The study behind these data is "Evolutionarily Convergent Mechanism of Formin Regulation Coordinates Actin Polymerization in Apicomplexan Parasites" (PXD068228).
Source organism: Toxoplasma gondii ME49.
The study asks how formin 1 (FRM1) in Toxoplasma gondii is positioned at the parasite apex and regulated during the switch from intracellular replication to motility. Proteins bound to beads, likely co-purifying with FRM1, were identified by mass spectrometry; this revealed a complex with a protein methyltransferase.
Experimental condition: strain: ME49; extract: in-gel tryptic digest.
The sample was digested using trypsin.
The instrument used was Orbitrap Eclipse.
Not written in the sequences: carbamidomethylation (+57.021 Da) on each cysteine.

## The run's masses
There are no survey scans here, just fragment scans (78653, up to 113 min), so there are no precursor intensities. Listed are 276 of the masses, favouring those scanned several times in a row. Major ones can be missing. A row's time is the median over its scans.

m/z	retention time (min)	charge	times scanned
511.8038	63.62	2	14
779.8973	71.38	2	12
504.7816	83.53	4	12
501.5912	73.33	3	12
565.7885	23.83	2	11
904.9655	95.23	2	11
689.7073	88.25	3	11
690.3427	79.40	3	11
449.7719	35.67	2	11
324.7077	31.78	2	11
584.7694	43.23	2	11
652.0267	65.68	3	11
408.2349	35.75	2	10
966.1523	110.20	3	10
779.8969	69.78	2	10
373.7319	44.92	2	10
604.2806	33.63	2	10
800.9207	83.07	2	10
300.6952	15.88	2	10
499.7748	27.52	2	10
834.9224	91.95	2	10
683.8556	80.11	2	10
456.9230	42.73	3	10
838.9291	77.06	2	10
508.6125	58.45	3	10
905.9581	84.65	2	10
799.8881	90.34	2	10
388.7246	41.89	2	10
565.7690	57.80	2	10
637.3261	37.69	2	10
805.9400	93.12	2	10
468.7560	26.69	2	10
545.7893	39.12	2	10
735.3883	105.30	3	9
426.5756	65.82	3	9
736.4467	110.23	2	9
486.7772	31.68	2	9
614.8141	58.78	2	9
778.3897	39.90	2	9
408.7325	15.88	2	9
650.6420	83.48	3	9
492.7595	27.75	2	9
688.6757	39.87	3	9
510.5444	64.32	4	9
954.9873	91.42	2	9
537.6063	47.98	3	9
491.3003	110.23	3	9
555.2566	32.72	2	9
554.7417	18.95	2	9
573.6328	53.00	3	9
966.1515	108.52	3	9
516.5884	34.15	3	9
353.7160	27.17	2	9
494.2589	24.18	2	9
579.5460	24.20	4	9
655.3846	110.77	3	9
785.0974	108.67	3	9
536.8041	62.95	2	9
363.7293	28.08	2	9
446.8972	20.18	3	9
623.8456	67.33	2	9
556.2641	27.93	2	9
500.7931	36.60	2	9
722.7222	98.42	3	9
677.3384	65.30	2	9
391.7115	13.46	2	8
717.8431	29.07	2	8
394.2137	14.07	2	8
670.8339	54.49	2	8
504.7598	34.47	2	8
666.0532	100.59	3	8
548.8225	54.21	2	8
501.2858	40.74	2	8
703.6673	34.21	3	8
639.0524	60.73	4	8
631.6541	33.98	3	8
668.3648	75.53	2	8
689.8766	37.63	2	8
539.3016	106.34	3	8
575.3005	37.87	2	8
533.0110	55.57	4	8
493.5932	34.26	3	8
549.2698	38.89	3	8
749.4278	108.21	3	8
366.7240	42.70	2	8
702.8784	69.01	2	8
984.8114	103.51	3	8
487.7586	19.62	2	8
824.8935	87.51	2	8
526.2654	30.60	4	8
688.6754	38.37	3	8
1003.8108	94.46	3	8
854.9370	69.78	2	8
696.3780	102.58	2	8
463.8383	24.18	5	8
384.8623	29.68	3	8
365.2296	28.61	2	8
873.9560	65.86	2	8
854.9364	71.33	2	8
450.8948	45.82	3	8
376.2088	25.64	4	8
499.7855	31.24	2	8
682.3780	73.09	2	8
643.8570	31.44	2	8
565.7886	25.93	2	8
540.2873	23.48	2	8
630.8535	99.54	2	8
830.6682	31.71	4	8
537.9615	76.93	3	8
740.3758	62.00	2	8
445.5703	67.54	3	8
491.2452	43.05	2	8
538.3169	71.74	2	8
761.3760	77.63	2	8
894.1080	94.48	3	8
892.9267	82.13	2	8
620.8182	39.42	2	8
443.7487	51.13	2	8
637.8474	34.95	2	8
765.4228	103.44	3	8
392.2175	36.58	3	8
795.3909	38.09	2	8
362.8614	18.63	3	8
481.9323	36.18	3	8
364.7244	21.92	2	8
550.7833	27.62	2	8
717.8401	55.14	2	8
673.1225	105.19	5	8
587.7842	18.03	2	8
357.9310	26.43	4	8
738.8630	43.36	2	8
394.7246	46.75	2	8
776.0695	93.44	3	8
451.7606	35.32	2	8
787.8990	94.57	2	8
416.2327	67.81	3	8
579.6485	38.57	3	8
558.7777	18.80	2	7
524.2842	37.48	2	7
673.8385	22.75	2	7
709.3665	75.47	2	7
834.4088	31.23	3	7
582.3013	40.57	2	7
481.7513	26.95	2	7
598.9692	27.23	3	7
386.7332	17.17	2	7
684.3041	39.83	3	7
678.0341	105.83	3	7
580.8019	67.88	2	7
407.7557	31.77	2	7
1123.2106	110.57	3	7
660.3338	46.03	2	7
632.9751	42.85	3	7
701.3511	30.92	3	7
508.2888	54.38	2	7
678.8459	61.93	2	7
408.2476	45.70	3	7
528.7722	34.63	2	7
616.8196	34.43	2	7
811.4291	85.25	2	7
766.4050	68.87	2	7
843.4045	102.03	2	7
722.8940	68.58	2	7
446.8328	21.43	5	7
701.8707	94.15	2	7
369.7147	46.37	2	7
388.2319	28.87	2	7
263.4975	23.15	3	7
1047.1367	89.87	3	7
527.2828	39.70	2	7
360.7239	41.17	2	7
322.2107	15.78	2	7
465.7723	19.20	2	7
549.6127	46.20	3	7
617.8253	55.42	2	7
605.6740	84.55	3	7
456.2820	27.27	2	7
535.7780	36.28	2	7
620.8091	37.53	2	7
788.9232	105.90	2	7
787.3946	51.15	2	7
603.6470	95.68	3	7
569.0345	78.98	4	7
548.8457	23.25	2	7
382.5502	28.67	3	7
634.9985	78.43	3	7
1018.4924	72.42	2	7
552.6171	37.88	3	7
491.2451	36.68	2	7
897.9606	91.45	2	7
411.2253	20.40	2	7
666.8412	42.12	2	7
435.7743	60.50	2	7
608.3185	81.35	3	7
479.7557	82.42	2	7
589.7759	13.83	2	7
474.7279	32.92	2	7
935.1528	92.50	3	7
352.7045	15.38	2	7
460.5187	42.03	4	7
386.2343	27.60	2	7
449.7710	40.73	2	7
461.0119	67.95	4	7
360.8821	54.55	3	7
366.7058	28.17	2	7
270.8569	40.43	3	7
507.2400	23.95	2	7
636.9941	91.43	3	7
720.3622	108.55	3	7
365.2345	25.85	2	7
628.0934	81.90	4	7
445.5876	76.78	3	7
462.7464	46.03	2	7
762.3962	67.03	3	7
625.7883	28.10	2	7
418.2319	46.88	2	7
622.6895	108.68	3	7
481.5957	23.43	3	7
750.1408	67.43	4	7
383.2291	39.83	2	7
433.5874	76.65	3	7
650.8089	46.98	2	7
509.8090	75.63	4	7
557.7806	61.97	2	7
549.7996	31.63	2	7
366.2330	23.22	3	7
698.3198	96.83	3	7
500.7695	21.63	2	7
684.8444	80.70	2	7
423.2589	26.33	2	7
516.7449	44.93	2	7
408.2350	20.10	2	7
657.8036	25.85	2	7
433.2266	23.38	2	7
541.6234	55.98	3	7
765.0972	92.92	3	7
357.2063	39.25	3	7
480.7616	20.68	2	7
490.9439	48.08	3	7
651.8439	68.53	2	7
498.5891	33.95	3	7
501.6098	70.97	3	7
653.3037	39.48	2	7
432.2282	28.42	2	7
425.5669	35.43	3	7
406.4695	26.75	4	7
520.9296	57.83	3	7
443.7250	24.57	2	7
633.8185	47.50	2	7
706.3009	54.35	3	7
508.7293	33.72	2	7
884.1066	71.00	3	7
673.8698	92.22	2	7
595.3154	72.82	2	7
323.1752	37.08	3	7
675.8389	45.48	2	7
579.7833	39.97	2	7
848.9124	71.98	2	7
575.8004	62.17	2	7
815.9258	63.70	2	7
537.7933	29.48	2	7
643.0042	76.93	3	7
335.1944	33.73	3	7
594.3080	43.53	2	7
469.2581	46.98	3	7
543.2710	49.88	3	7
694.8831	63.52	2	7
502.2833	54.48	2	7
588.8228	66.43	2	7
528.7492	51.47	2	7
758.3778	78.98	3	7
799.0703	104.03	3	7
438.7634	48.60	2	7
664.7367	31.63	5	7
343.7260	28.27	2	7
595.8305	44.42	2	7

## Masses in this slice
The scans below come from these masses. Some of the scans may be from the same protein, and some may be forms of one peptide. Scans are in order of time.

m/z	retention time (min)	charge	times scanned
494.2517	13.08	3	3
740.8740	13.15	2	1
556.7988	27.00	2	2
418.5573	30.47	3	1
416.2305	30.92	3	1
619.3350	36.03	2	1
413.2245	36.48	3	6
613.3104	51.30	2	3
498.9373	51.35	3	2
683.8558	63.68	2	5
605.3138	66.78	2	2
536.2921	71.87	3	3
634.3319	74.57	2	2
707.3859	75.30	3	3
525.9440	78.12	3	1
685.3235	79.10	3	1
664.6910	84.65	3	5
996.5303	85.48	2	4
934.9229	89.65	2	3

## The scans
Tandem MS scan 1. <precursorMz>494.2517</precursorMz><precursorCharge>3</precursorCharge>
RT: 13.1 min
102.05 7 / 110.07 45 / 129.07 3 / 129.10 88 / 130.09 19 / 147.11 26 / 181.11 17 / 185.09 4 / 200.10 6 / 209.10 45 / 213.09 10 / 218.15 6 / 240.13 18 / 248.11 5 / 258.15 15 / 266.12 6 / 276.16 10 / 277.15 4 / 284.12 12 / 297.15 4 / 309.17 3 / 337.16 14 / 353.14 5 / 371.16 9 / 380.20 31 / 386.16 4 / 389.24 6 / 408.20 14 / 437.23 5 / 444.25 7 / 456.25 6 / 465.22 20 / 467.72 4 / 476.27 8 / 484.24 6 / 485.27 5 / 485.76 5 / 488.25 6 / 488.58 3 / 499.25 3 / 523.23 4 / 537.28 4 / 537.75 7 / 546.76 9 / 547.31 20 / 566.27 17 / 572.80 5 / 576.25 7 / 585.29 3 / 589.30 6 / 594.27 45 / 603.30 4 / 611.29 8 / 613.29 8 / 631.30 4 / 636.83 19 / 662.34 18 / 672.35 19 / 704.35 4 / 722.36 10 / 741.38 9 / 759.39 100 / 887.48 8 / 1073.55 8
Peptide: HAGAAGEKPDASLEK [near certain]
Ions assigned: 102.05 is imm E; 110.07 is imm H; 129.07 is internal-AG; 129.10 is y(1)-H2O; 130.09 is y(1)-NH3; 147.11 is y(1); 181.11 is a(2); 185.09 is internal-PD-CO; 200.10 is internal-AGA; 209.10 is b(2); 213.09 is internal-PD; 248.11 is b(3)-H2O; 258.15 is y(2)-H2O; 266.12 is b(3); 276.16 is y(2); 284.12 is internal-PDA; 309.17 is a(4); 337.16 is b(4); 371.16 is internal-PDAS; 380.20 is y(7)++; 389.24 is y(3); 408.20 is b(5); 437.23 is a(6); 444.25 is y(8)++; 465.22 is b(6); 467.72 is b(10)++; 476.27 is y(4); 484.24 is internal-PDASL; 488.25 is parent-H2O+++; 488.58 is parent-NH3+++; 537.28 is y(10)++; 537.75 is b(12)-H2O++; 546.76 is b(12)++; 547.31 is y(5); 566.27 is a(7); 572.80 is y(11)++; 576.25 is b(7)-H2O; 594.27 is b(7); 603.30 is b(13)++; 613.29 is internal-PDASLE; 636.83 is y(13)++; 662.34 is y(6); 672.35 is y(14)++; 704.35 is b(8)-H2O; 722.36 is b(8); 741.38 is y(7)-H2O; 759.39 is y(7); 887.48 is y(8); 1073.55 is y(10)

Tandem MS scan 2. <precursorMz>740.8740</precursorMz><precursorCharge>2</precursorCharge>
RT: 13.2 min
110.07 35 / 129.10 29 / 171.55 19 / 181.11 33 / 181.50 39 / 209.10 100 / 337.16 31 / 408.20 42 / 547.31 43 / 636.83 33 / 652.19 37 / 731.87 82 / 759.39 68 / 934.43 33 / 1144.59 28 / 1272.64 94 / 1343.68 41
Same neutral mass as scan 1, at another charge and at about the same time. The peaks in common include that scan's b(2), b(4), b(5), y(5), y(7) and y(13)++.
Peptide: HAGAAGEKPDASLEK [very likely]
Ions assigned: 110.07 is imm H; 129.10 is y(1)-H2O; 181.11 is a(2); 209.10 is b(2); 337.16 is b(4); 408.20 is b(5); 547.31 is y(5); 636.83 is y(13)++; 731.87 is parent-H2O++; 759.39 is y(7); 934.43 is b(10); 1144.59 is y(11); 1272.64 is y(13); 1343.68 is y(14)

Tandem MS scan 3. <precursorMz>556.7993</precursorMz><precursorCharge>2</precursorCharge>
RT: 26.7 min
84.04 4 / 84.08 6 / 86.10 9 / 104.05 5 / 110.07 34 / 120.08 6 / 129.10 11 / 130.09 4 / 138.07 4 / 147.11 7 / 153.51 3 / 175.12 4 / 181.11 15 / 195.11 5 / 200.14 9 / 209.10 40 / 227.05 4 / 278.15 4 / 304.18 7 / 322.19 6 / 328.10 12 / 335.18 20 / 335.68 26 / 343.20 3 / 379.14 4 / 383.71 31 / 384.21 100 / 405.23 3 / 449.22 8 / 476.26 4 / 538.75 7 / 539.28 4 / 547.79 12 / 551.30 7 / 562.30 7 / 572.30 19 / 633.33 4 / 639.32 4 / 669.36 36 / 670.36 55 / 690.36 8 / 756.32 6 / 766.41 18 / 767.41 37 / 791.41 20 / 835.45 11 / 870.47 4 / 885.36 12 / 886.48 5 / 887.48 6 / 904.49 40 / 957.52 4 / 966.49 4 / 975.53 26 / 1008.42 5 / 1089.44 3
Peptide: HALTGALGNMK [near certain]
Ions assigned: 84.08 is imm K-NH3; 86.10 is imm L/I; 104.05 is imm M; 110.07 is imm H; 129.10 is y(1)-H2O; 130.09 is y(1)-NH3; 147.11 is y(1); 181.11 is a(2); 209.10 is b(2); 278.15 is y(2); 304.18 is b(3)-H2O; 322.19 is b(3); 343.20 is internal-ALTG; 405.23 is b(4)-H2O; 449.22 is y(4); 547.79 is parent-H2O++; 551.30 is b(6); 562.30 is y(5); 633.33 is y(6); 690.36 is y(7); 791.41 is y(8); 835.45 is b(9); 886.48 is y(9)-H2O; 887.48 is y(9)-NH3; 904.49 is y(9); 957.52 is y(10)-H2O; 966.49 is b(10); 975.53 is y(10)

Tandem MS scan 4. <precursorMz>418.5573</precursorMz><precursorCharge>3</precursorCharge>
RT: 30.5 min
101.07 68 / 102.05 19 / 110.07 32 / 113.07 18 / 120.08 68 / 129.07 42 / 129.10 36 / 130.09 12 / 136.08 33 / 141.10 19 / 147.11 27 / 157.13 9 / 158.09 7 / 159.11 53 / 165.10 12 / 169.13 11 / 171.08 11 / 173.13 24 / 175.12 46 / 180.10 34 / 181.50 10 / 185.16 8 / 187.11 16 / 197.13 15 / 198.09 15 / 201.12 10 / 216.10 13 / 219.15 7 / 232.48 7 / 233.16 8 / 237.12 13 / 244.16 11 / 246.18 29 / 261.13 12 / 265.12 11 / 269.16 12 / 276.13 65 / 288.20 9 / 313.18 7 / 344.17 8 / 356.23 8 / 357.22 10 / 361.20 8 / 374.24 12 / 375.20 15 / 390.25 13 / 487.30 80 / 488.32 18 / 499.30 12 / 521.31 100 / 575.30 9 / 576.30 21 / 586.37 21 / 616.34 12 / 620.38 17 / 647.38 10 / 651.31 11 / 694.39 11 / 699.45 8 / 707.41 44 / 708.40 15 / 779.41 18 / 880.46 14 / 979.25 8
Peptide: LM(+15.99)LTYEPSKR [near certain]
Ions assigned: 102.05 is imm E; 136.08 is imm Y; 158.09 is y(1)-NH3; 175.12 is y(1); 197.13 is b(2)-CH4SO; 244.16 is y(4)++; 261.13 is b(2); 390.25 is y(3); 487.30 is y(4); 616.34 is y(5); 779.41 is y(6); 880.46 is y(7)

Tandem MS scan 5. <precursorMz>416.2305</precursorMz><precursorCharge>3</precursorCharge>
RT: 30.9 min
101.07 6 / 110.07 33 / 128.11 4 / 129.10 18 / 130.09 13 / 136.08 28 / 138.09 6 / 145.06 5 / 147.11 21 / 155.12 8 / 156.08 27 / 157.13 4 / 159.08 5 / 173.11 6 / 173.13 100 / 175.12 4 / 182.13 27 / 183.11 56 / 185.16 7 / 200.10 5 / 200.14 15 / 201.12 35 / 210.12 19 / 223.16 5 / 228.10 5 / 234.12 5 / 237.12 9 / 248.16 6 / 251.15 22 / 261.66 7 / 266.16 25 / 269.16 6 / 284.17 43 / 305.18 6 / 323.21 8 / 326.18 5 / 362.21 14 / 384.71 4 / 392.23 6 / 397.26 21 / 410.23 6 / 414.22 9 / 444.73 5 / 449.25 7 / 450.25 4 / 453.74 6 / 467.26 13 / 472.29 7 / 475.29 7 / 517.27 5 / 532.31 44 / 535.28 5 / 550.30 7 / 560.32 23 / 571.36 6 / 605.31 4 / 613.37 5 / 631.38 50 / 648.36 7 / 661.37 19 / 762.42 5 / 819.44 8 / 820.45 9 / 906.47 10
Peptide: QVLSGTTYLHK [near certain]
Ions assigned: 101.07 is a(1); 110.07 is imm H; 129.10 is y(1)-H2O; 130.09 is y(1)-NH3; 136.08 is imm Y; 147.11 is y(1); 200.14 is a(2); 210.12 is b(2)-H2O; 266.16 is y(2)-H2O; 284.17 is y(2); 323.21 is b(3)-H2O; 397.26 is y(3); 410.23 is parent-H2O+++; 414.22 is internal-YLH; 444.73 is y(8)-H2O++; 453.74 is y(8)++; 467.26 is b(5)-H2O; 560.32 is y(4); 661.37 is y(5); 762.42 is y(6); 819.44 is y(7); 820.45 is y(7) iso1; 906.47 is y(8)

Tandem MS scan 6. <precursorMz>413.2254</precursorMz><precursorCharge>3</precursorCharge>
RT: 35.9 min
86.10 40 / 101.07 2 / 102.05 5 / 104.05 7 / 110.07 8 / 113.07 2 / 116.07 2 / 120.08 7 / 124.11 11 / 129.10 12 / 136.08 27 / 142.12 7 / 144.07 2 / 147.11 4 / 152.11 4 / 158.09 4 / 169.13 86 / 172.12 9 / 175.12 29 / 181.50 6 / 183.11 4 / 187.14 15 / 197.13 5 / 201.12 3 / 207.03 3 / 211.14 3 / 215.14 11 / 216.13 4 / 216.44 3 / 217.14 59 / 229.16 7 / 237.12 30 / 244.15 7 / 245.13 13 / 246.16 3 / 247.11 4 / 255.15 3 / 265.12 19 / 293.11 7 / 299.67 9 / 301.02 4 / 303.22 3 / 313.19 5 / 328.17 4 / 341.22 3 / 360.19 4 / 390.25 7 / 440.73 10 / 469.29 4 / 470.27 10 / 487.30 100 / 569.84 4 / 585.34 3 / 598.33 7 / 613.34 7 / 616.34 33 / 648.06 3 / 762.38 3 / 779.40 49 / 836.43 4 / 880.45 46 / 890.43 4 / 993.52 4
Compared with scan 4, the neutral mass is about 16.00 Da lighter. Recurring here: scan 4's y(1), y(3), y(4), y(4)++, y(5), y(6) and y(7). Moved by the same mass: that scan's b(2) to 245.13.
Peptide: LMLTYEPSKR [near certain]
Ions assigned: 86.10 is imm L/I; 102.05 is imm E; 104.05 is imm M; 136.08 is imm Y; 158.09 is y(1)-NH3; 175.12 is y(1); 187.14 is internal-LT-CO; 197.13 is internal-LT-H2O; 215.14 is internal-LT; 216.13 is internal-SK; 217.14 is a(2); 237.12 is internal-TY-CO; 244.15 is y(4)++; 245.13 is b(2); 247.11 is internal-TY-H2O; 265.12 is internal-TY; 293.11 is internal-YE; 299.67 is y(5)-H2O++; 303.22 is y(2); 313.19 is internal-PSK; 390.25 is y(3); 440.73 is y(7)++; 469.29 is y(4)-H2O; 470.27 is y(4)-NH3; 487.30 is y(4); 598.33 is y(5)-H2O; 616.34 is y(5); 762.38 is y(6)-NH3; 779.40 is y(6); 880.45 is y(7)

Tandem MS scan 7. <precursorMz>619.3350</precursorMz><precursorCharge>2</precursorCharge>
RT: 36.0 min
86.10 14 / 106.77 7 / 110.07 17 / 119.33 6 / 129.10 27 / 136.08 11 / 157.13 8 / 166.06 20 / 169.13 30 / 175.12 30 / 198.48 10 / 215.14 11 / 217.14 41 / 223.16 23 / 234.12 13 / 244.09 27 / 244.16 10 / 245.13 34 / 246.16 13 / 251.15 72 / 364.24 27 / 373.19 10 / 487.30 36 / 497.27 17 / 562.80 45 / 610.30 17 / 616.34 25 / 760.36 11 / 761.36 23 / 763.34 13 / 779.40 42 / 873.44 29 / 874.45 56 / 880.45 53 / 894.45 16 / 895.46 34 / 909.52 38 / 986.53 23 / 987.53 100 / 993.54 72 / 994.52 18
Same neutral mass as scan 6, in a different charge state and at about the same time. Recurring here: that scan's b(2), y(1), y(4), y(5), y(6) and y(7).
Peptide: LMLTYEPSKR [near certain]
Ions assigned: 86.10 is imm L/I; 136.08 is imm Y; 175.12 is y(1); 217.14 is a(2); 245.13 is b(2); 487.30 is y(4); 497.27 is y(8)++; 562.80 is y(9)++; 616.34 is y(5); 779.40 is y(6); 880.45 is y(7); 993.54 is y(8)
Probably co-isolated: IHLLNAAEEAR (2+), giving 246.16 is y(2); 251.15 is b(2); 364.24 is b(3); 760.36 is y(7); 873.44 is y(8); 986.53 is y(9)

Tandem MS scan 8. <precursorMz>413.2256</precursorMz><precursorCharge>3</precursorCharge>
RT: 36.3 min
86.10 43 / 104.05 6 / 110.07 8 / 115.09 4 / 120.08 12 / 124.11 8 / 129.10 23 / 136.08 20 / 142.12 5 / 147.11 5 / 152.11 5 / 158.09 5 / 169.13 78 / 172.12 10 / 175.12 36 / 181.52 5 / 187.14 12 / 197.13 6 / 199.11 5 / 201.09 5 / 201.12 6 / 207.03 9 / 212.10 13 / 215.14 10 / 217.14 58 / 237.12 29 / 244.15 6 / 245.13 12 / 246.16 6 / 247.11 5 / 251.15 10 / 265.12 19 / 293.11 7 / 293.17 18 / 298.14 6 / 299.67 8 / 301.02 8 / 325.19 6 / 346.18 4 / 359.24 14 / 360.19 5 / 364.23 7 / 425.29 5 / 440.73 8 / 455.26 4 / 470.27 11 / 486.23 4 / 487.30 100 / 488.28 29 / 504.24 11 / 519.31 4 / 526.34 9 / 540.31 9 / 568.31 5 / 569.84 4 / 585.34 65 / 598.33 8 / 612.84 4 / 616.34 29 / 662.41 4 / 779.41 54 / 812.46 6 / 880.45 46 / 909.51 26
The same neutral mass as scan 7, at another charge and at about the same time. Shared peaks include scan 7's b(2), y(1), y(4), y(5), y(6) and y(7).
Peptide: LMLTYEPSKR [near certain]
Ions assigned: 86.10 is imm L/I; 104.05 is imm M; 136.08 is imm Y; 158.09 is y(1)-NH3; 175.12 is y(1); 187.14 is internal-LT-CO; 197.13 is internal-LT-H2O; 215.14 is internal-LT; 217.14 is a(2); 237.12 is internal-TY-CO; 244.15 is y(4)++; 245.13 is b(2); 247.11 is internal-TY-H2O; 265.12 is internal-TY; 293.11 is internal-YE; 299.67 is y(5)-H2O++; 346.18 is internal-MLT; 440.73 is y(7)++; 470.27 is y(4)-NH3; 487.30 is y(4); 598.33 is y(5)-H2O; 616.34 is y(5); 779.41 is y(6); 880.45 is y(7)

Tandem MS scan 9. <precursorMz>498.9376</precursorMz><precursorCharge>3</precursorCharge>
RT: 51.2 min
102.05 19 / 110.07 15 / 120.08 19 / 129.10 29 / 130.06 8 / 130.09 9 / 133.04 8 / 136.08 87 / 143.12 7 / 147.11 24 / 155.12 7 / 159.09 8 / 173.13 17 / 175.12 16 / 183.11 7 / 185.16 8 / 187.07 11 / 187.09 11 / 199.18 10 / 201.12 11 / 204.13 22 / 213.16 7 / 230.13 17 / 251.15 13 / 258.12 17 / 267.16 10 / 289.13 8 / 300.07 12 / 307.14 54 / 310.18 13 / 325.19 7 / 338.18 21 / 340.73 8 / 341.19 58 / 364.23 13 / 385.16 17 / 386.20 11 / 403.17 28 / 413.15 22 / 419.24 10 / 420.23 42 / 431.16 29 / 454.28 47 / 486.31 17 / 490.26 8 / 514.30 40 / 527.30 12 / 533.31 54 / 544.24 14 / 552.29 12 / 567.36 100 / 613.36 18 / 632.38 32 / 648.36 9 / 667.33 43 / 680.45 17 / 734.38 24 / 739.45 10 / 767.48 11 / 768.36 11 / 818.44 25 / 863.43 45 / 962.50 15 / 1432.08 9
Peptide: KLGSGAYGEVLLCK [near certain]
Ions assigned: 102.05 is imm E; 129.10 is y(1)-H2O; 130.09 is y(1)-NH3; 133.04 is imm C(cam); 136.08 is imm Y; 147.11 is y(1); 267.16 is y(4)++; 289.13 is y(2)-H2O; 307.14 is y(2); 420.23 is y(3); 514.30 is b(6); 533.31 is y(4); 632.38 is y(5); 734.38 is b(8); 818.44 is y(7); 863.43 is b(9); 962.50 is b(10)

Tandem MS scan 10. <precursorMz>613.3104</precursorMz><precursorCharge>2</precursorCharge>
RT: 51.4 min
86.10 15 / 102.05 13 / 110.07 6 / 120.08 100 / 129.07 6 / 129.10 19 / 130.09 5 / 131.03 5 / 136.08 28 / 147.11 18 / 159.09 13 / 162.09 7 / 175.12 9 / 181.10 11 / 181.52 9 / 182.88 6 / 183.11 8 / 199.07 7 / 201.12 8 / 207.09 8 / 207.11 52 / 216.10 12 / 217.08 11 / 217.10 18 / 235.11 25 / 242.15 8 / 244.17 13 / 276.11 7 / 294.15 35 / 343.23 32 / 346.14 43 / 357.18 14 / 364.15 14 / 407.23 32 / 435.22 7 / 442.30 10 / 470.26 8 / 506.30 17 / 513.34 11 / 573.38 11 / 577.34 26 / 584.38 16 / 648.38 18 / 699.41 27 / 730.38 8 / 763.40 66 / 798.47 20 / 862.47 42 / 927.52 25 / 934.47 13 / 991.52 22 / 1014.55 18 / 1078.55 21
Peptide: FSEVDAAVIM(+15.99)K [near certain]
Ions assigned: 86.10 is imm L/I; 102.05 is imm E; 120.08 is imm F; 129.10 is y(1)-H2O; 130.09 is y(1)-NH3; 147.11 is y(1); 207.11 is a(2); 217.10 is b(2)-H2O; 235.11 is b(2); 242.15 is internal-AAV; 294.15 is y(2); 343.23 is y(3)-CH4SO; 346.14 is b(3)-H2O; 357.18 is internal-VDAA; 364.15 is b(3); 407.23 is y(3); 442.30 is y(4)-CH4SO; 506.30 is y(4); 513.34 is y(5)-CH4SO; 577.34 is y(5); 584.38 is y(6)-CH4SO; 648.38 is y(6); 699.41 is y(7)-CH4SO; 763.40 is y(7); 798.47 is y(8)-CH4SO; 862.47 is y(8); 991.52 is y(9); 1014.55 is y(10)-CH4SO; 1078.55 is y(10)

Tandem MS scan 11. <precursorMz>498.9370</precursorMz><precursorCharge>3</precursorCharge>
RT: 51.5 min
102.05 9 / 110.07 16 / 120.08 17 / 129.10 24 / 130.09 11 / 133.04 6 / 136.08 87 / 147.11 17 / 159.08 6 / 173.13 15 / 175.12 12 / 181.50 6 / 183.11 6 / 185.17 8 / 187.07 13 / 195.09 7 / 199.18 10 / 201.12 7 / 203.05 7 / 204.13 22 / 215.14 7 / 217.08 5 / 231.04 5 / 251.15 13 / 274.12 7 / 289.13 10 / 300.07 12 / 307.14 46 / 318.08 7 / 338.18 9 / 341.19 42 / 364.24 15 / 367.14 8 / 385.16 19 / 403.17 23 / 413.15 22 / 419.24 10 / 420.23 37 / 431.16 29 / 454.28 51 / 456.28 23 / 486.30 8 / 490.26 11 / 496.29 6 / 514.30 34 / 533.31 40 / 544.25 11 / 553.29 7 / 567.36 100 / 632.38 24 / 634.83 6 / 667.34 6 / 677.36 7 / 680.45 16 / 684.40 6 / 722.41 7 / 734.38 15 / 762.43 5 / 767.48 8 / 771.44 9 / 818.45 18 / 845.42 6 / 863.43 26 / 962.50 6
Same precursor as scan 9 and at about the same time. Recurring here: that scan's b(9), b(10), y(1), y(2), y(3), y(4), y(5) and y(7).
Peptide: KLGSGAYGEVLLCK [near certain]
Ions assigned: 102.05 is imm E; 129.10 is y(1)-H2O; 130.09 is y(1)-NH3; 133.04 is imm C(cam); 136.08 is imm Y; 147.11 is y(1); 289.13 is y(2)-H2O; 307.14 is y(2); 420.23 is y(3); 486.30 is a(6); 496.29 is b(6)-H2O; 514.30 is b(6); 533.31 is y(4); 632.38 is y(5); 677.36 is b(7); 734.38 is b(8); 818.45 is y(7); 845.42 is b(9)-H2O; 863.43 is b(9); 962.50 is b(10)

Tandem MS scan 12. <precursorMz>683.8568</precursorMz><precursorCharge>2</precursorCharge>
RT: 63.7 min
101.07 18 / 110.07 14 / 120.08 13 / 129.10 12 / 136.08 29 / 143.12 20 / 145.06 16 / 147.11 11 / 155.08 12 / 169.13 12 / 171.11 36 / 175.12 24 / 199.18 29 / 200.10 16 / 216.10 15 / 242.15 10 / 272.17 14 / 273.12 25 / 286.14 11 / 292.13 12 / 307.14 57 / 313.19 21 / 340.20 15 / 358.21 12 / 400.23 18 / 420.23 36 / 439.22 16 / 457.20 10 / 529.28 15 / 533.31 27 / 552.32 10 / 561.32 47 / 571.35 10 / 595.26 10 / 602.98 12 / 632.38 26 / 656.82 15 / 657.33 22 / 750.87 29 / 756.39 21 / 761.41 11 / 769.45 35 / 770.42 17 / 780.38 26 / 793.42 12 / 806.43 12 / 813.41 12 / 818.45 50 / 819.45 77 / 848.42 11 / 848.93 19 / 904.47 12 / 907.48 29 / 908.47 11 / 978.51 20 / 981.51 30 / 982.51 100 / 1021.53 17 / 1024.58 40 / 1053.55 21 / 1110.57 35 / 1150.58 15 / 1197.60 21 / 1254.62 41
Compared with scan 11, the neutral mass is about 128.09 Da lighter. Shared peaks include scan 11's y(1), y(2), y(3), y(4), y(5) and y(7).
Peptide: LGSGAYGEVLLCK [near certain]
Ions assigned: 129.10 is y(1)-H2O; 136.08 is imm Y; 143.12 is a(2); 147.11 is y(1); 171.11 is b(2); 216.10 is internal-SGA; 273.12 is internal-GSGA; 286.14 is internal-GEV; 292.13 is internal-GAY; 307.14 is y(2); 420.23 is y(3); 533.31 is y(4); 632.38 is y(5); 818.45 is y(7); 981.51 is y(8)

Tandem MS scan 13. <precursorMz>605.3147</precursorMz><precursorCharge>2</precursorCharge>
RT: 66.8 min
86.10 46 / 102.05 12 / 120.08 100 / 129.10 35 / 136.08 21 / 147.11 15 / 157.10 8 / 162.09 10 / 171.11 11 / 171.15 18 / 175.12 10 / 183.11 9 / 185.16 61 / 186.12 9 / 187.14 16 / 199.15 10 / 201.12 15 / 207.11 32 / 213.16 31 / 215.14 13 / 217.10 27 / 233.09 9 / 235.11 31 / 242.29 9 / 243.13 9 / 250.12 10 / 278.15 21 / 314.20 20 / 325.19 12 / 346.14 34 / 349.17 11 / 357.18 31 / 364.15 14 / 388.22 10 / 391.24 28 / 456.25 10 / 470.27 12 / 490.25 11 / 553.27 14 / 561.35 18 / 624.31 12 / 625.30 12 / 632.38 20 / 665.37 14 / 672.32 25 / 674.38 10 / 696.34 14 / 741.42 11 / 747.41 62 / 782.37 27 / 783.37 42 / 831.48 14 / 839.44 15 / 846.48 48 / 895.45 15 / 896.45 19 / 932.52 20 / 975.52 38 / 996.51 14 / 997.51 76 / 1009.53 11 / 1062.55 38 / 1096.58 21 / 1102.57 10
Compared with scan 10, this peptide measures about 15.99 Da lighter. Shared peaks include that scan's b(2), b(3) and y(1). Moved by the same mass: that scan's y(2) to 278.15, y(3) to 391.24, y(5) to 561.35, y(6) to 632.38, y(7) to 747.41.
Peptide: FSEVDAAVIMK [near certain]
Ions assigned: 86.10 is imm L/I; 102.05 is imm E; 120.08 is imm F; 129.10 is y(1)-H2O; 147.11 is y(1); 171.11 is internal-AV; 207.11 is a(2); 217.10 is b(2)-H2O; 235.11 is b(2); 278.15 is y(2); 346.14 is b(3)-H2O; 357.18 is internal-VDAA; 364.15 is b(3); 391.24 is y(3); 561.35 is y(5); 632.38 is y(6); 747.41 is y(7); 846.48 is y(8); 975.52 is y(9); 1062.55 is y(10)
Probably co-isolated: VLTLSAAGFSDK (2+), giving 213.16 is b(2); 349.17 is y(3); 782.37 is y(8); 895.45 is y(9); 996.51 is y(10)

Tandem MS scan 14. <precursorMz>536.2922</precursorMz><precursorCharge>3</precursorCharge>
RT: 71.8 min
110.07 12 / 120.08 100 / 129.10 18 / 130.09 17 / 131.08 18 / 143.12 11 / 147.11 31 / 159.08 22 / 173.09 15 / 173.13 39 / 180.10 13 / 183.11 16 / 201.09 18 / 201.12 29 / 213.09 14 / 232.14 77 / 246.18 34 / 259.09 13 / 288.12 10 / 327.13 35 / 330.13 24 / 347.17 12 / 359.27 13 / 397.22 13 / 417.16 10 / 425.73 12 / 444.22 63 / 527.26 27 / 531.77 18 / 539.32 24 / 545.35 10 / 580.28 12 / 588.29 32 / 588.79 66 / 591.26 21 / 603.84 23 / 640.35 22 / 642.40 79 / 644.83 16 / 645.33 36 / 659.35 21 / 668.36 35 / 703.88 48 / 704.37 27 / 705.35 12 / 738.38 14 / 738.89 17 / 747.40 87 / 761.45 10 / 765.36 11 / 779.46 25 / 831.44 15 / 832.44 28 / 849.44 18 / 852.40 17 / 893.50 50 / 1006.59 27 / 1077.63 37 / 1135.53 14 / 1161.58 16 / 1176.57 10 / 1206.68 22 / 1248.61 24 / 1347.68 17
Peptide: ISAEEALNHPWIVK [near certain]
Ions assigned: 110.07 is imm H; 129.10 is y(1)-H2O; 130.09 is y(1)-NH3; 131.08 is internal-SA-CO; 147.11 is y(1); 159.08 is internal-SA; 173.09 is internal-AE-CO; 173.13 is a(2); 183.11 is b(2)-H2O; 201.09 is internal-AE; 201.12 is b(2); 246.18 is y(2); 259.09 is internal-EE; 288.12 is internal-SAE; 330.13 is internal-AEE; 359.27 is y(3); 417.16 is internal-SAEE; 531.77 is b(10)++; 539.32 is y(9)++; 545.35 is y(4); 603.84 is y(10)++; 642.40 is y(5); 659.35 is y(11)-H2O++; 668.36 is y(11)++; 703.88 is y(12)++; 738.89 is y(13)-NH3++; 747.40 is y(13)++; 779.46 is y(6); 893.50 is y(7); 1006.59 is y(8); 1077.63 is y(9); 1206.68 is y(10); 1248.61 is b(11)

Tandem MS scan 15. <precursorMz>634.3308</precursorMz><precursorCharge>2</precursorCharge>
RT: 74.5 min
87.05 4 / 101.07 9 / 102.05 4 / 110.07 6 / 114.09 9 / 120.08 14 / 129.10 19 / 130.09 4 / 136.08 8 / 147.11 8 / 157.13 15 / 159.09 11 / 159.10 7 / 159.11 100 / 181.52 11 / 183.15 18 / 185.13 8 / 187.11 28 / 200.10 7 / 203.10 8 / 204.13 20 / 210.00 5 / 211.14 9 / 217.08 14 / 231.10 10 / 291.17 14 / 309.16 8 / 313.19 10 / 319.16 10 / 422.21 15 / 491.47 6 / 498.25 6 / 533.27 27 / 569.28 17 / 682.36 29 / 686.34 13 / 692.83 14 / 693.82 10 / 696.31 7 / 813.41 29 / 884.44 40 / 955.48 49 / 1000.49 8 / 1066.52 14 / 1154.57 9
Peptide: LAQAAMLFMGSK [near certain]
Ions assigned: 101.07 is imm Q; 120.08 is imm F; 129.10 is y(1)-H2O; 130.09 is y(1)-NH3; 147.11 is y(1); 157.13 is a(2); 185.13 is b(2); 200.10 is internal-AQ; 291.17 is y(3); 313.19 is b(3); 422.21 is y(4); 533.27 is y(10)-H2O++; 569.28 is y(5); 682.36 is y(6); 813.41 is y(7); 884.44 is y(8); 955.48 is y(9); 1066.52 is y(10)-NH3; 1154.57 is y(11)

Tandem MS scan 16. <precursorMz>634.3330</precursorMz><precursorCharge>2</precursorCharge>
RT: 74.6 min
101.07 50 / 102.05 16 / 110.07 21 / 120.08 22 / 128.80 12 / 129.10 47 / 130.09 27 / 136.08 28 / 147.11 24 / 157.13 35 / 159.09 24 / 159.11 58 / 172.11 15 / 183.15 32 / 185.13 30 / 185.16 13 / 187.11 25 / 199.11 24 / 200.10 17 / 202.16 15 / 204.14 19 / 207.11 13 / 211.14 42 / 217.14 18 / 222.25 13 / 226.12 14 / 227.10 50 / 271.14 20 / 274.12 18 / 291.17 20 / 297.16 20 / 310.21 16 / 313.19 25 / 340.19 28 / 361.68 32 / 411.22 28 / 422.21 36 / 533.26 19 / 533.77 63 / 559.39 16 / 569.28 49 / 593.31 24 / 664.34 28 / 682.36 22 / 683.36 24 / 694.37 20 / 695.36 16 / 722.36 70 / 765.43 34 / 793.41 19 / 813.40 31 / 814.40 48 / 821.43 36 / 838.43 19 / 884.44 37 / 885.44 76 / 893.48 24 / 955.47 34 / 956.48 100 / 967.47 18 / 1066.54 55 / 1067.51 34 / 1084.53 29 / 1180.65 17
Same precursor as scan 15 and at about the same time. The peaks in common include that scan's y(1), y(3), y(4), y(5), y(6), y(7), y(8) and y(9).
Peptide: LAQAAMLFMGSK [near certain]
Ions assigned: 101.07 is imm Q; 120.08 is imm F; 129.10 is y(1)-H2O; 130.09 is y(1)-NH3; 147.11 is y(1); 157.13 is a(2); 185.13 is b(2); 274.12 is internal-AAM; 291.17 is y(3); 313.19 is b(3); 422.21 is y(4); 533.26 is y(10)-H2O++; 533.77 is y(10)-NH3++; 569.28 is y(5); 664.34 is y(6)-H2O; 682.36 is y(6); 813.40 is y(7); 884.44 is y(8); 955.47 is y(9)

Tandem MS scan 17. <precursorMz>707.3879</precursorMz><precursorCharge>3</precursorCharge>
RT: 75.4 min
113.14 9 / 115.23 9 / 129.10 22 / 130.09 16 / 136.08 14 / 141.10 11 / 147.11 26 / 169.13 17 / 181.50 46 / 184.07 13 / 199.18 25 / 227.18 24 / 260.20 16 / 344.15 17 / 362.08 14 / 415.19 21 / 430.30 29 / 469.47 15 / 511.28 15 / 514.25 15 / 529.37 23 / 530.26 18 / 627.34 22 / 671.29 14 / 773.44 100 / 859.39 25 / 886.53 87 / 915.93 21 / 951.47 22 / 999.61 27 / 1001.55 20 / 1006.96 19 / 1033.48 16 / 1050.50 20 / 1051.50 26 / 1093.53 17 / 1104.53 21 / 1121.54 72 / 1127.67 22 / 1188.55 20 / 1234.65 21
Peptide: KSSVTTTSNSGALLDEVAVLK [very likely]
Ions assigned: 129.10 is y(1)-H2O; 130.09 is y(1)-NH3; 147.11 is y(1); 199.18 is internal-LL-CO; 227.18 is internal-LL; 260.20 is y(2); 344.15 is internal-DEV; 415.19 is internal-DEVA; 430.30 is y(4); 529.37 is y(5); 773.44 is y(7); 886.53 is y(8); 999.61 is y(9); 1033.48 is b(11)-NH3; 1050.50 is b(11); 1051.50 is b(11) iso1; 1104.53 is b(12)-NH3; 1121.54 is b(12); 1127.67 is y(11)

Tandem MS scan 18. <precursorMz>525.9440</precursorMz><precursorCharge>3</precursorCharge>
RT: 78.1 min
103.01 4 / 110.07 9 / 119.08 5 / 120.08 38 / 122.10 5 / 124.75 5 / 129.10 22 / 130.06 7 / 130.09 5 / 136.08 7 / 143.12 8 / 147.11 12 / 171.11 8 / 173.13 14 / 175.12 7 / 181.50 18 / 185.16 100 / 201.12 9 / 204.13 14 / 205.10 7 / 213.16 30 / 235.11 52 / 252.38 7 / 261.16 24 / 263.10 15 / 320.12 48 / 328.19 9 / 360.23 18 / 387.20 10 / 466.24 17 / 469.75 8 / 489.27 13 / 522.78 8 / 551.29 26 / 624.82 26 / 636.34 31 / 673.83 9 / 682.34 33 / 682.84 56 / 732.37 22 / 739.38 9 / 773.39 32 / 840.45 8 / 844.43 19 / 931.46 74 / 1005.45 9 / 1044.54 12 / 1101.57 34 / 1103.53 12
Peptide: IVDFGLSAHFEVGGK [near certain]
Ions assigned: 110.07 is imm H; 120.08 is imm F; 129.10 is y(1)-H2O; 130.09 is y(1)-NH3; 143.12 is internal-GL-CO; 147.11 is y(1); 171.11 is internal-GL; 173.13 is internal-LS-CO; 185.16 is a(2); 201.12 is internal-LS; 204.13 is y(2); 205.10 is internal-FG; 213.16 is b(2); 235.11 is internal-DF-CO; 261.16 is y(3); 263.10 is internal-DF; 320.12 is internal-DFG; 328.19 is b(3); 360.23 is y(4); 387.20 is y(7)++; 466.24 is y(9)++; 489.27 is y(5); 522.78 is y(10)++; 551.29 is y(11)++; 624.82 is y(12)++; 636.34 is y(6); 673.83 is y(13)-NH3++; 682.34 is y(13)++; 773.39 is y(7); 844.43 is y(8); 931.46 is y(9); 1044.54 is y(10); 1101.57 is y(11)

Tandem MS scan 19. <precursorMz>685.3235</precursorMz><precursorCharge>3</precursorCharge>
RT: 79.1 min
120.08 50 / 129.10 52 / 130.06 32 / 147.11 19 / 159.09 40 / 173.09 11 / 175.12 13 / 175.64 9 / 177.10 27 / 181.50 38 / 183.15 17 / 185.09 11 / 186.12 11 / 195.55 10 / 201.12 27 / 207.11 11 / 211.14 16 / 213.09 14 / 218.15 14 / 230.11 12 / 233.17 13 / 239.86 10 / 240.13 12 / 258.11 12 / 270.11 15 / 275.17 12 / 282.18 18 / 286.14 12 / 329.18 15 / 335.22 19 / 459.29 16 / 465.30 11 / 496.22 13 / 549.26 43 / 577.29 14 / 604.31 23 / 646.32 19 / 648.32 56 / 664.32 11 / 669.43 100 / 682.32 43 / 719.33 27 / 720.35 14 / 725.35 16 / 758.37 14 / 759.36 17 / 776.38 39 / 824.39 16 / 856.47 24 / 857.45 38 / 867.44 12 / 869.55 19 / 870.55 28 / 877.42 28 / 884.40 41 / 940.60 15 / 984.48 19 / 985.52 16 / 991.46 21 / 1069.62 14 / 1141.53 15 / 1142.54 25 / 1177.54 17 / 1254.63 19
Peptide: GKFSFDPPDWTQVSDEAK [near certain]
Ions assigned: 120.08 is imm F; 129.10 is y(1)-H2O; 147.11 is y(1); 159.09 is imm W; 186.12 is b(2); 201.12 is y(2)-NH3; 218.15 is y(2); 329.18 is y(3)-H2O; 496.22 is internal-PPDW; 549.26 is y(5); 648.32 is y(6); 664.32 is b(6)-H2O; 682.32 is b(6); 758.37 is y(7)-H2O; 759.36 is y(7)-NH3; 776.38 is y(7); 877.42 is y(8); 991.46 is b(9); 1177.54 is b(10)
Probably co-isolated: GFEKPSPIQEASIPIALAGK (3+), giving 275.17 is y(3); 459.29 is y(5); 646.32 is b(6); 669.43 is y(7); 869.55 is y(9); 1069.62 is y(11)

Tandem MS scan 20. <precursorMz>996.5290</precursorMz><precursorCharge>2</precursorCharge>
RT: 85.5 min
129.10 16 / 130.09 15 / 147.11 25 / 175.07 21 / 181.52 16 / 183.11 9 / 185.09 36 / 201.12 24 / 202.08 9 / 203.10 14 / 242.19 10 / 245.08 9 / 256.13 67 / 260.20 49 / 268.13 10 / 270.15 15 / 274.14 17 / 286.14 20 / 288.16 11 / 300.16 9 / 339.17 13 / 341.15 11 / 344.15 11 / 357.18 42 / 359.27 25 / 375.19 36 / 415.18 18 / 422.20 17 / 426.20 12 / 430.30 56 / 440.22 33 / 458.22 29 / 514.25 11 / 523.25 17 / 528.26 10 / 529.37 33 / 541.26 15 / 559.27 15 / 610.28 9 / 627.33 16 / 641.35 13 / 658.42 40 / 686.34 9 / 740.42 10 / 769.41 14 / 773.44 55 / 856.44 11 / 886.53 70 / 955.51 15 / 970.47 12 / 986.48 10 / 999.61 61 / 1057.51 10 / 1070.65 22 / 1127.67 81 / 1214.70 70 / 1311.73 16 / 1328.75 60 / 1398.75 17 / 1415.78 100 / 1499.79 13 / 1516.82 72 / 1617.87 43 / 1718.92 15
Relative to scan 17, the neutral mass is about 128.10 Da lighter. Shared peaks include that scan's y(1), y(2), y(4), y(5), y(7), y(8), y(9) and y(11).
Peptide: SSVTTTSNSGALLDEVAVLK [near certain]
Ions assigned: 129.10 is y(1)-H2O; 130.09 is y(1)-NH3; 147.11 is y(1); 175.07 is b(2); 183.11 is internal-VT-H2O; 185.09 is internal-TT-H2O; 201.12 is internal-VT; 202.08 is internal-SN; 203.10 is internal-TT; 242.19 is y(2)-H2O; 245.08 is internal-DE; 256.13 is b(3)-H2O; 260.20 is y(2); 270.15 is internal-SVT-H2O; 274.14 is b(3); 288.16 is internal-SVT; 300.16 is internal-EVA; 344.15 is internal-DEV; 357.18 is b(4)-H2O; 359.27 is y(3); 375.19 is b(4); 415.18 is internal-DEVA; 430.30 is y(4); 458.22 is b(5)-H2O; 529.37 is y(5); 559.27 is b(6)-H2O; 658.42 is y(6); 773.44 is y(7); 886.53 is y(8); 999.61 is y(9); 1070.65 is y(10); 1127.67 is y(11); 1214.70 is y(12); 1311.73 is y(13)-NH3; 1328.75 is y(13); 1398.75 is y(14)-NH3; 1415.78 is y(14); 1499.79 is y(15)-NH3; 1516.82 is y(15); 1617.87 is y(16); 1718.92 is y(17)

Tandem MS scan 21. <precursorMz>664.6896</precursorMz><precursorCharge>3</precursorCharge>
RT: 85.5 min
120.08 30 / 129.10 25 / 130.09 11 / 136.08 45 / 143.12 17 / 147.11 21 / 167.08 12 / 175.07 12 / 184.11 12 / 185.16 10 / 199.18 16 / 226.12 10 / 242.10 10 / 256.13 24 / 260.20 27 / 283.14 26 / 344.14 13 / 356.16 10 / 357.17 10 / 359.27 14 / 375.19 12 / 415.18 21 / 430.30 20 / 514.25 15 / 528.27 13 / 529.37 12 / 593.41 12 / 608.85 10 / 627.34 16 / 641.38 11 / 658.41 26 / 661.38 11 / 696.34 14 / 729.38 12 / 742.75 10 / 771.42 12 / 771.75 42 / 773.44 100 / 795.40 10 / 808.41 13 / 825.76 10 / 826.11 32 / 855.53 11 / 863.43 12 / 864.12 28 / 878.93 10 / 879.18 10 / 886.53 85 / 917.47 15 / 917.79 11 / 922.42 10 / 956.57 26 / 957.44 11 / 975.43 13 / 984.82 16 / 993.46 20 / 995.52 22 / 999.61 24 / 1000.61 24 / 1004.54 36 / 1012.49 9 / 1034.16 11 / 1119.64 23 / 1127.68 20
The same neutral mass as scan 20, in a different charge state and at about the same time. Shared peaks include that scan's y(3), y(4), y(5), y(6), y(7), y(8), y(9) and y(11).
Peptide: SSVTTTSNSGALLDEVAVLK [near certain]
Ions assigned: 129.10 is y(1)-H2O; 130.09 is y(1)-NH3; 147.11 is y(1); 175.07 is b(2); 256.13 is b(3)-H2O; 260.20 is y(2); 344.14 is internal-DEV; 357.17 is b(4)-H2O; 359.27 is y(3); 375.19 is b(4); 415.18 is internal-DEVA; 430.30 is y(4); 529.37 is y(5); 641.38 is y(6)-NH3; 658.41 is y(6); 773.44 is y(7); 886.53 is y(8); 922.42 is b(10); 975.43 is b(11)-H2O; 993.46 is b(11); 999.61 is y(9); 1000.61 is y(9) iso1; 1127.68 is y(11)

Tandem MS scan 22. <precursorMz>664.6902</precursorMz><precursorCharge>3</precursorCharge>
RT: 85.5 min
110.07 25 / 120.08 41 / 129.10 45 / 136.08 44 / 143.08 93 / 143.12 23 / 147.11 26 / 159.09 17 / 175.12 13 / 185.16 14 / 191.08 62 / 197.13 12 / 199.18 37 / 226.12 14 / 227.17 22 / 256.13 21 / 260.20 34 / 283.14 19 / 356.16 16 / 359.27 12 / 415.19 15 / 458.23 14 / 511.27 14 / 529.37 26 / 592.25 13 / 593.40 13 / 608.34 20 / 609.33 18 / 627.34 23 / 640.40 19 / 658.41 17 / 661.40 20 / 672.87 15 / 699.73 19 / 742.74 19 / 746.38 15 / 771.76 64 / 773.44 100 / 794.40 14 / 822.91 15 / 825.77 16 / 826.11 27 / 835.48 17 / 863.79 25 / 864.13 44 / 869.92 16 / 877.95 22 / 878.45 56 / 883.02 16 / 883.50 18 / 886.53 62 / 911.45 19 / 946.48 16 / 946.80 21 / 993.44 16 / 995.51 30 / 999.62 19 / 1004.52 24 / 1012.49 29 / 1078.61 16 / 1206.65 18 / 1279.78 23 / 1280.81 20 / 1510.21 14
Same precursor as scan 21 and at about the same time. Recurring here: scan 21's y(1), y(2), y(3), y(5), y(6), y(7), y(8) and y(9).
Peptide: SSVTTTSNSGALLDEVAVLK [very likely]
Ions assigned: 129.10 is y(1)-H2O; 147.11 is y(1); 256.13 is b(3)-H2O; 260.20 is y(2); 359.27 is y(3); 415.19 is internal-DEVA; 458.23 is b(5)-H2O; 529.37 is y(5); 640.40 is y(6)-H2O; 658.41 is y(6); 773.44 is y(7); 886.53 is y(8); 993.44 is b(11); 999.62 is y(9)

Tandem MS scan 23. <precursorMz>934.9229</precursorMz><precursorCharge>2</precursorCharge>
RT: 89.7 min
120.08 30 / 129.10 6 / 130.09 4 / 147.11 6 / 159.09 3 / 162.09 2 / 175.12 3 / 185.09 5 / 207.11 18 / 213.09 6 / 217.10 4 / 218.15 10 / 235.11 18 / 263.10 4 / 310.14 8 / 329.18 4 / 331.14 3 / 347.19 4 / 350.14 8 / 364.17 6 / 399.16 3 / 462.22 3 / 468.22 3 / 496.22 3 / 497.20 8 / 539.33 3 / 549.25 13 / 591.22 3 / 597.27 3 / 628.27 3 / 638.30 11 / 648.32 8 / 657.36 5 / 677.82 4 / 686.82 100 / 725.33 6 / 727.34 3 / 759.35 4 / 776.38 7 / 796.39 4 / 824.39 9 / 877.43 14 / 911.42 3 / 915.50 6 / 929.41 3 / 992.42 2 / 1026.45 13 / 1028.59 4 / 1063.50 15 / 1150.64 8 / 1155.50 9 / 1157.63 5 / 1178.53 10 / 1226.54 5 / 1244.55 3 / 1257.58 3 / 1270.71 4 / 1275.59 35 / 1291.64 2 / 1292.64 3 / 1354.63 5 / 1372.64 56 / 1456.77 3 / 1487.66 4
Against scan 19, the neutral mass is about 185.12 Da lighter. Shared peaks include that scan's y(1), y(2), y(5), y(6), y(7) and y(8). Shifted by that mass: scan 19's b(6) to 497.20 (b(4) here), b(10) to 992.42 (b(8) here).
Peptide: FSFDPPDWTQVSDEAK [near certain]
Ions assigned: 120.08 is imm F; 129.10 is y(1)-H2O; 130.09 is y(1)-NH3; 147.11 is y(1); 159.09 is imm W; 185.09 is internal-DP-CO; 207.11 is a(2); 213.09 is internal-DP; 217.10 is b(2)-H2O; 218.15 is y(2); 235.11 is b(2); 263.10 is internal-FD; 310.14 is internal-DPP; 329.18 is y(3)-H2O; 347.19 is y(3); 350.14 is internal-SFD; 364.17 is b(3)-H2O; 399.16 is internal-PDW; 462.22 is y(4); 496.22 is internal-PPDW; 497.20 is b(4); 549.25 is y(5); 597.27 is internal-PPDWT; 628.27 is internal-PDWTQ; 638.30 is y(11)++; 648.32 is y(6); 677.82 is y(12)-H2O++; 686.82 is y(12)++; 725.33 is internal-PPDWTQ; 727.34 is internal-PDWTQV; 759.35 is y(7)-NH3; 776.38 is y(7); 877.43 is y(8); 992.42 is b(8); 1063.50 is y(9); 1178.53 is y(10); 1257.58 is y(11)-H2O; 1275.59 is y(11); 1354.63 is y(12)-H2O; 1372.64 is y(12); 1487.66 is y(13)

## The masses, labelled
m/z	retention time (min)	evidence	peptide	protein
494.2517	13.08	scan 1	HAGAAGEKPDASLEK	CDPK3
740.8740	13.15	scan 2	HAGAAGEKPDASLEK	CDPK3
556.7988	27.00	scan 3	HALTGALGNMK	CDPK3
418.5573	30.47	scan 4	LM(+15.99)LTYEPSKR	CDPK3
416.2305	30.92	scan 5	QVLSGTTYLHK	CDPK3
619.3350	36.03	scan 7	LMLTYEPSKR	CDPK3
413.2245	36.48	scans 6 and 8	LMLTYEPSKR	CDPK3
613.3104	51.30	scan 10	FSEVDAAVIM(+15.99)K	CDPK3
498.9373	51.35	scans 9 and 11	KLGSGAYGEVLLCK	CDPK3
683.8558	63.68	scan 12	LGSGAYGEVLLCK	CDPK3
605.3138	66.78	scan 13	FSEVDAAVIMK	CDPK3
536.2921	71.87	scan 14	ISAEEALNHPWIVK	CDPK3
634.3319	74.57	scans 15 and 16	LAQAAMLFMGSK	CDPK3
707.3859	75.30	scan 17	KSSVTTTSNSGALLDEVAVLK	CDPK3
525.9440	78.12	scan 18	IVDFGLSAHFEVGGK	CDPK3
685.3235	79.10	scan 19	GKFSFDPPDWTQVSDEAK	CDPK3
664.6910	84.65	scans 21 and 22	SSVTTTSNSGALLDEVAVLK	CDPK3
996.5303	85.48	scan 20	SSVTTTSNSGALLDEVAVLK	CDPK3
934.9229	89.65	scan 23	FSFDPPDWTQVSDEAK	CDPK3

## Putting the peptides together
- Scans 1, 2, 3, 4, 5, 6, 7, 8, 9, 10, 11, 12, 13, 14, 15, 16, 17, 18, 19, 20, 21, 22 and 23: 14 peptides of Calcium-dependent protein kinase 1 (CDPK3, A0A125YQG4). These scans cover residues 13-27, 81-94, 109-129, 171-192, 218-232, 290-307, 312-335, 347-357 and 365-376 of its 537 residues.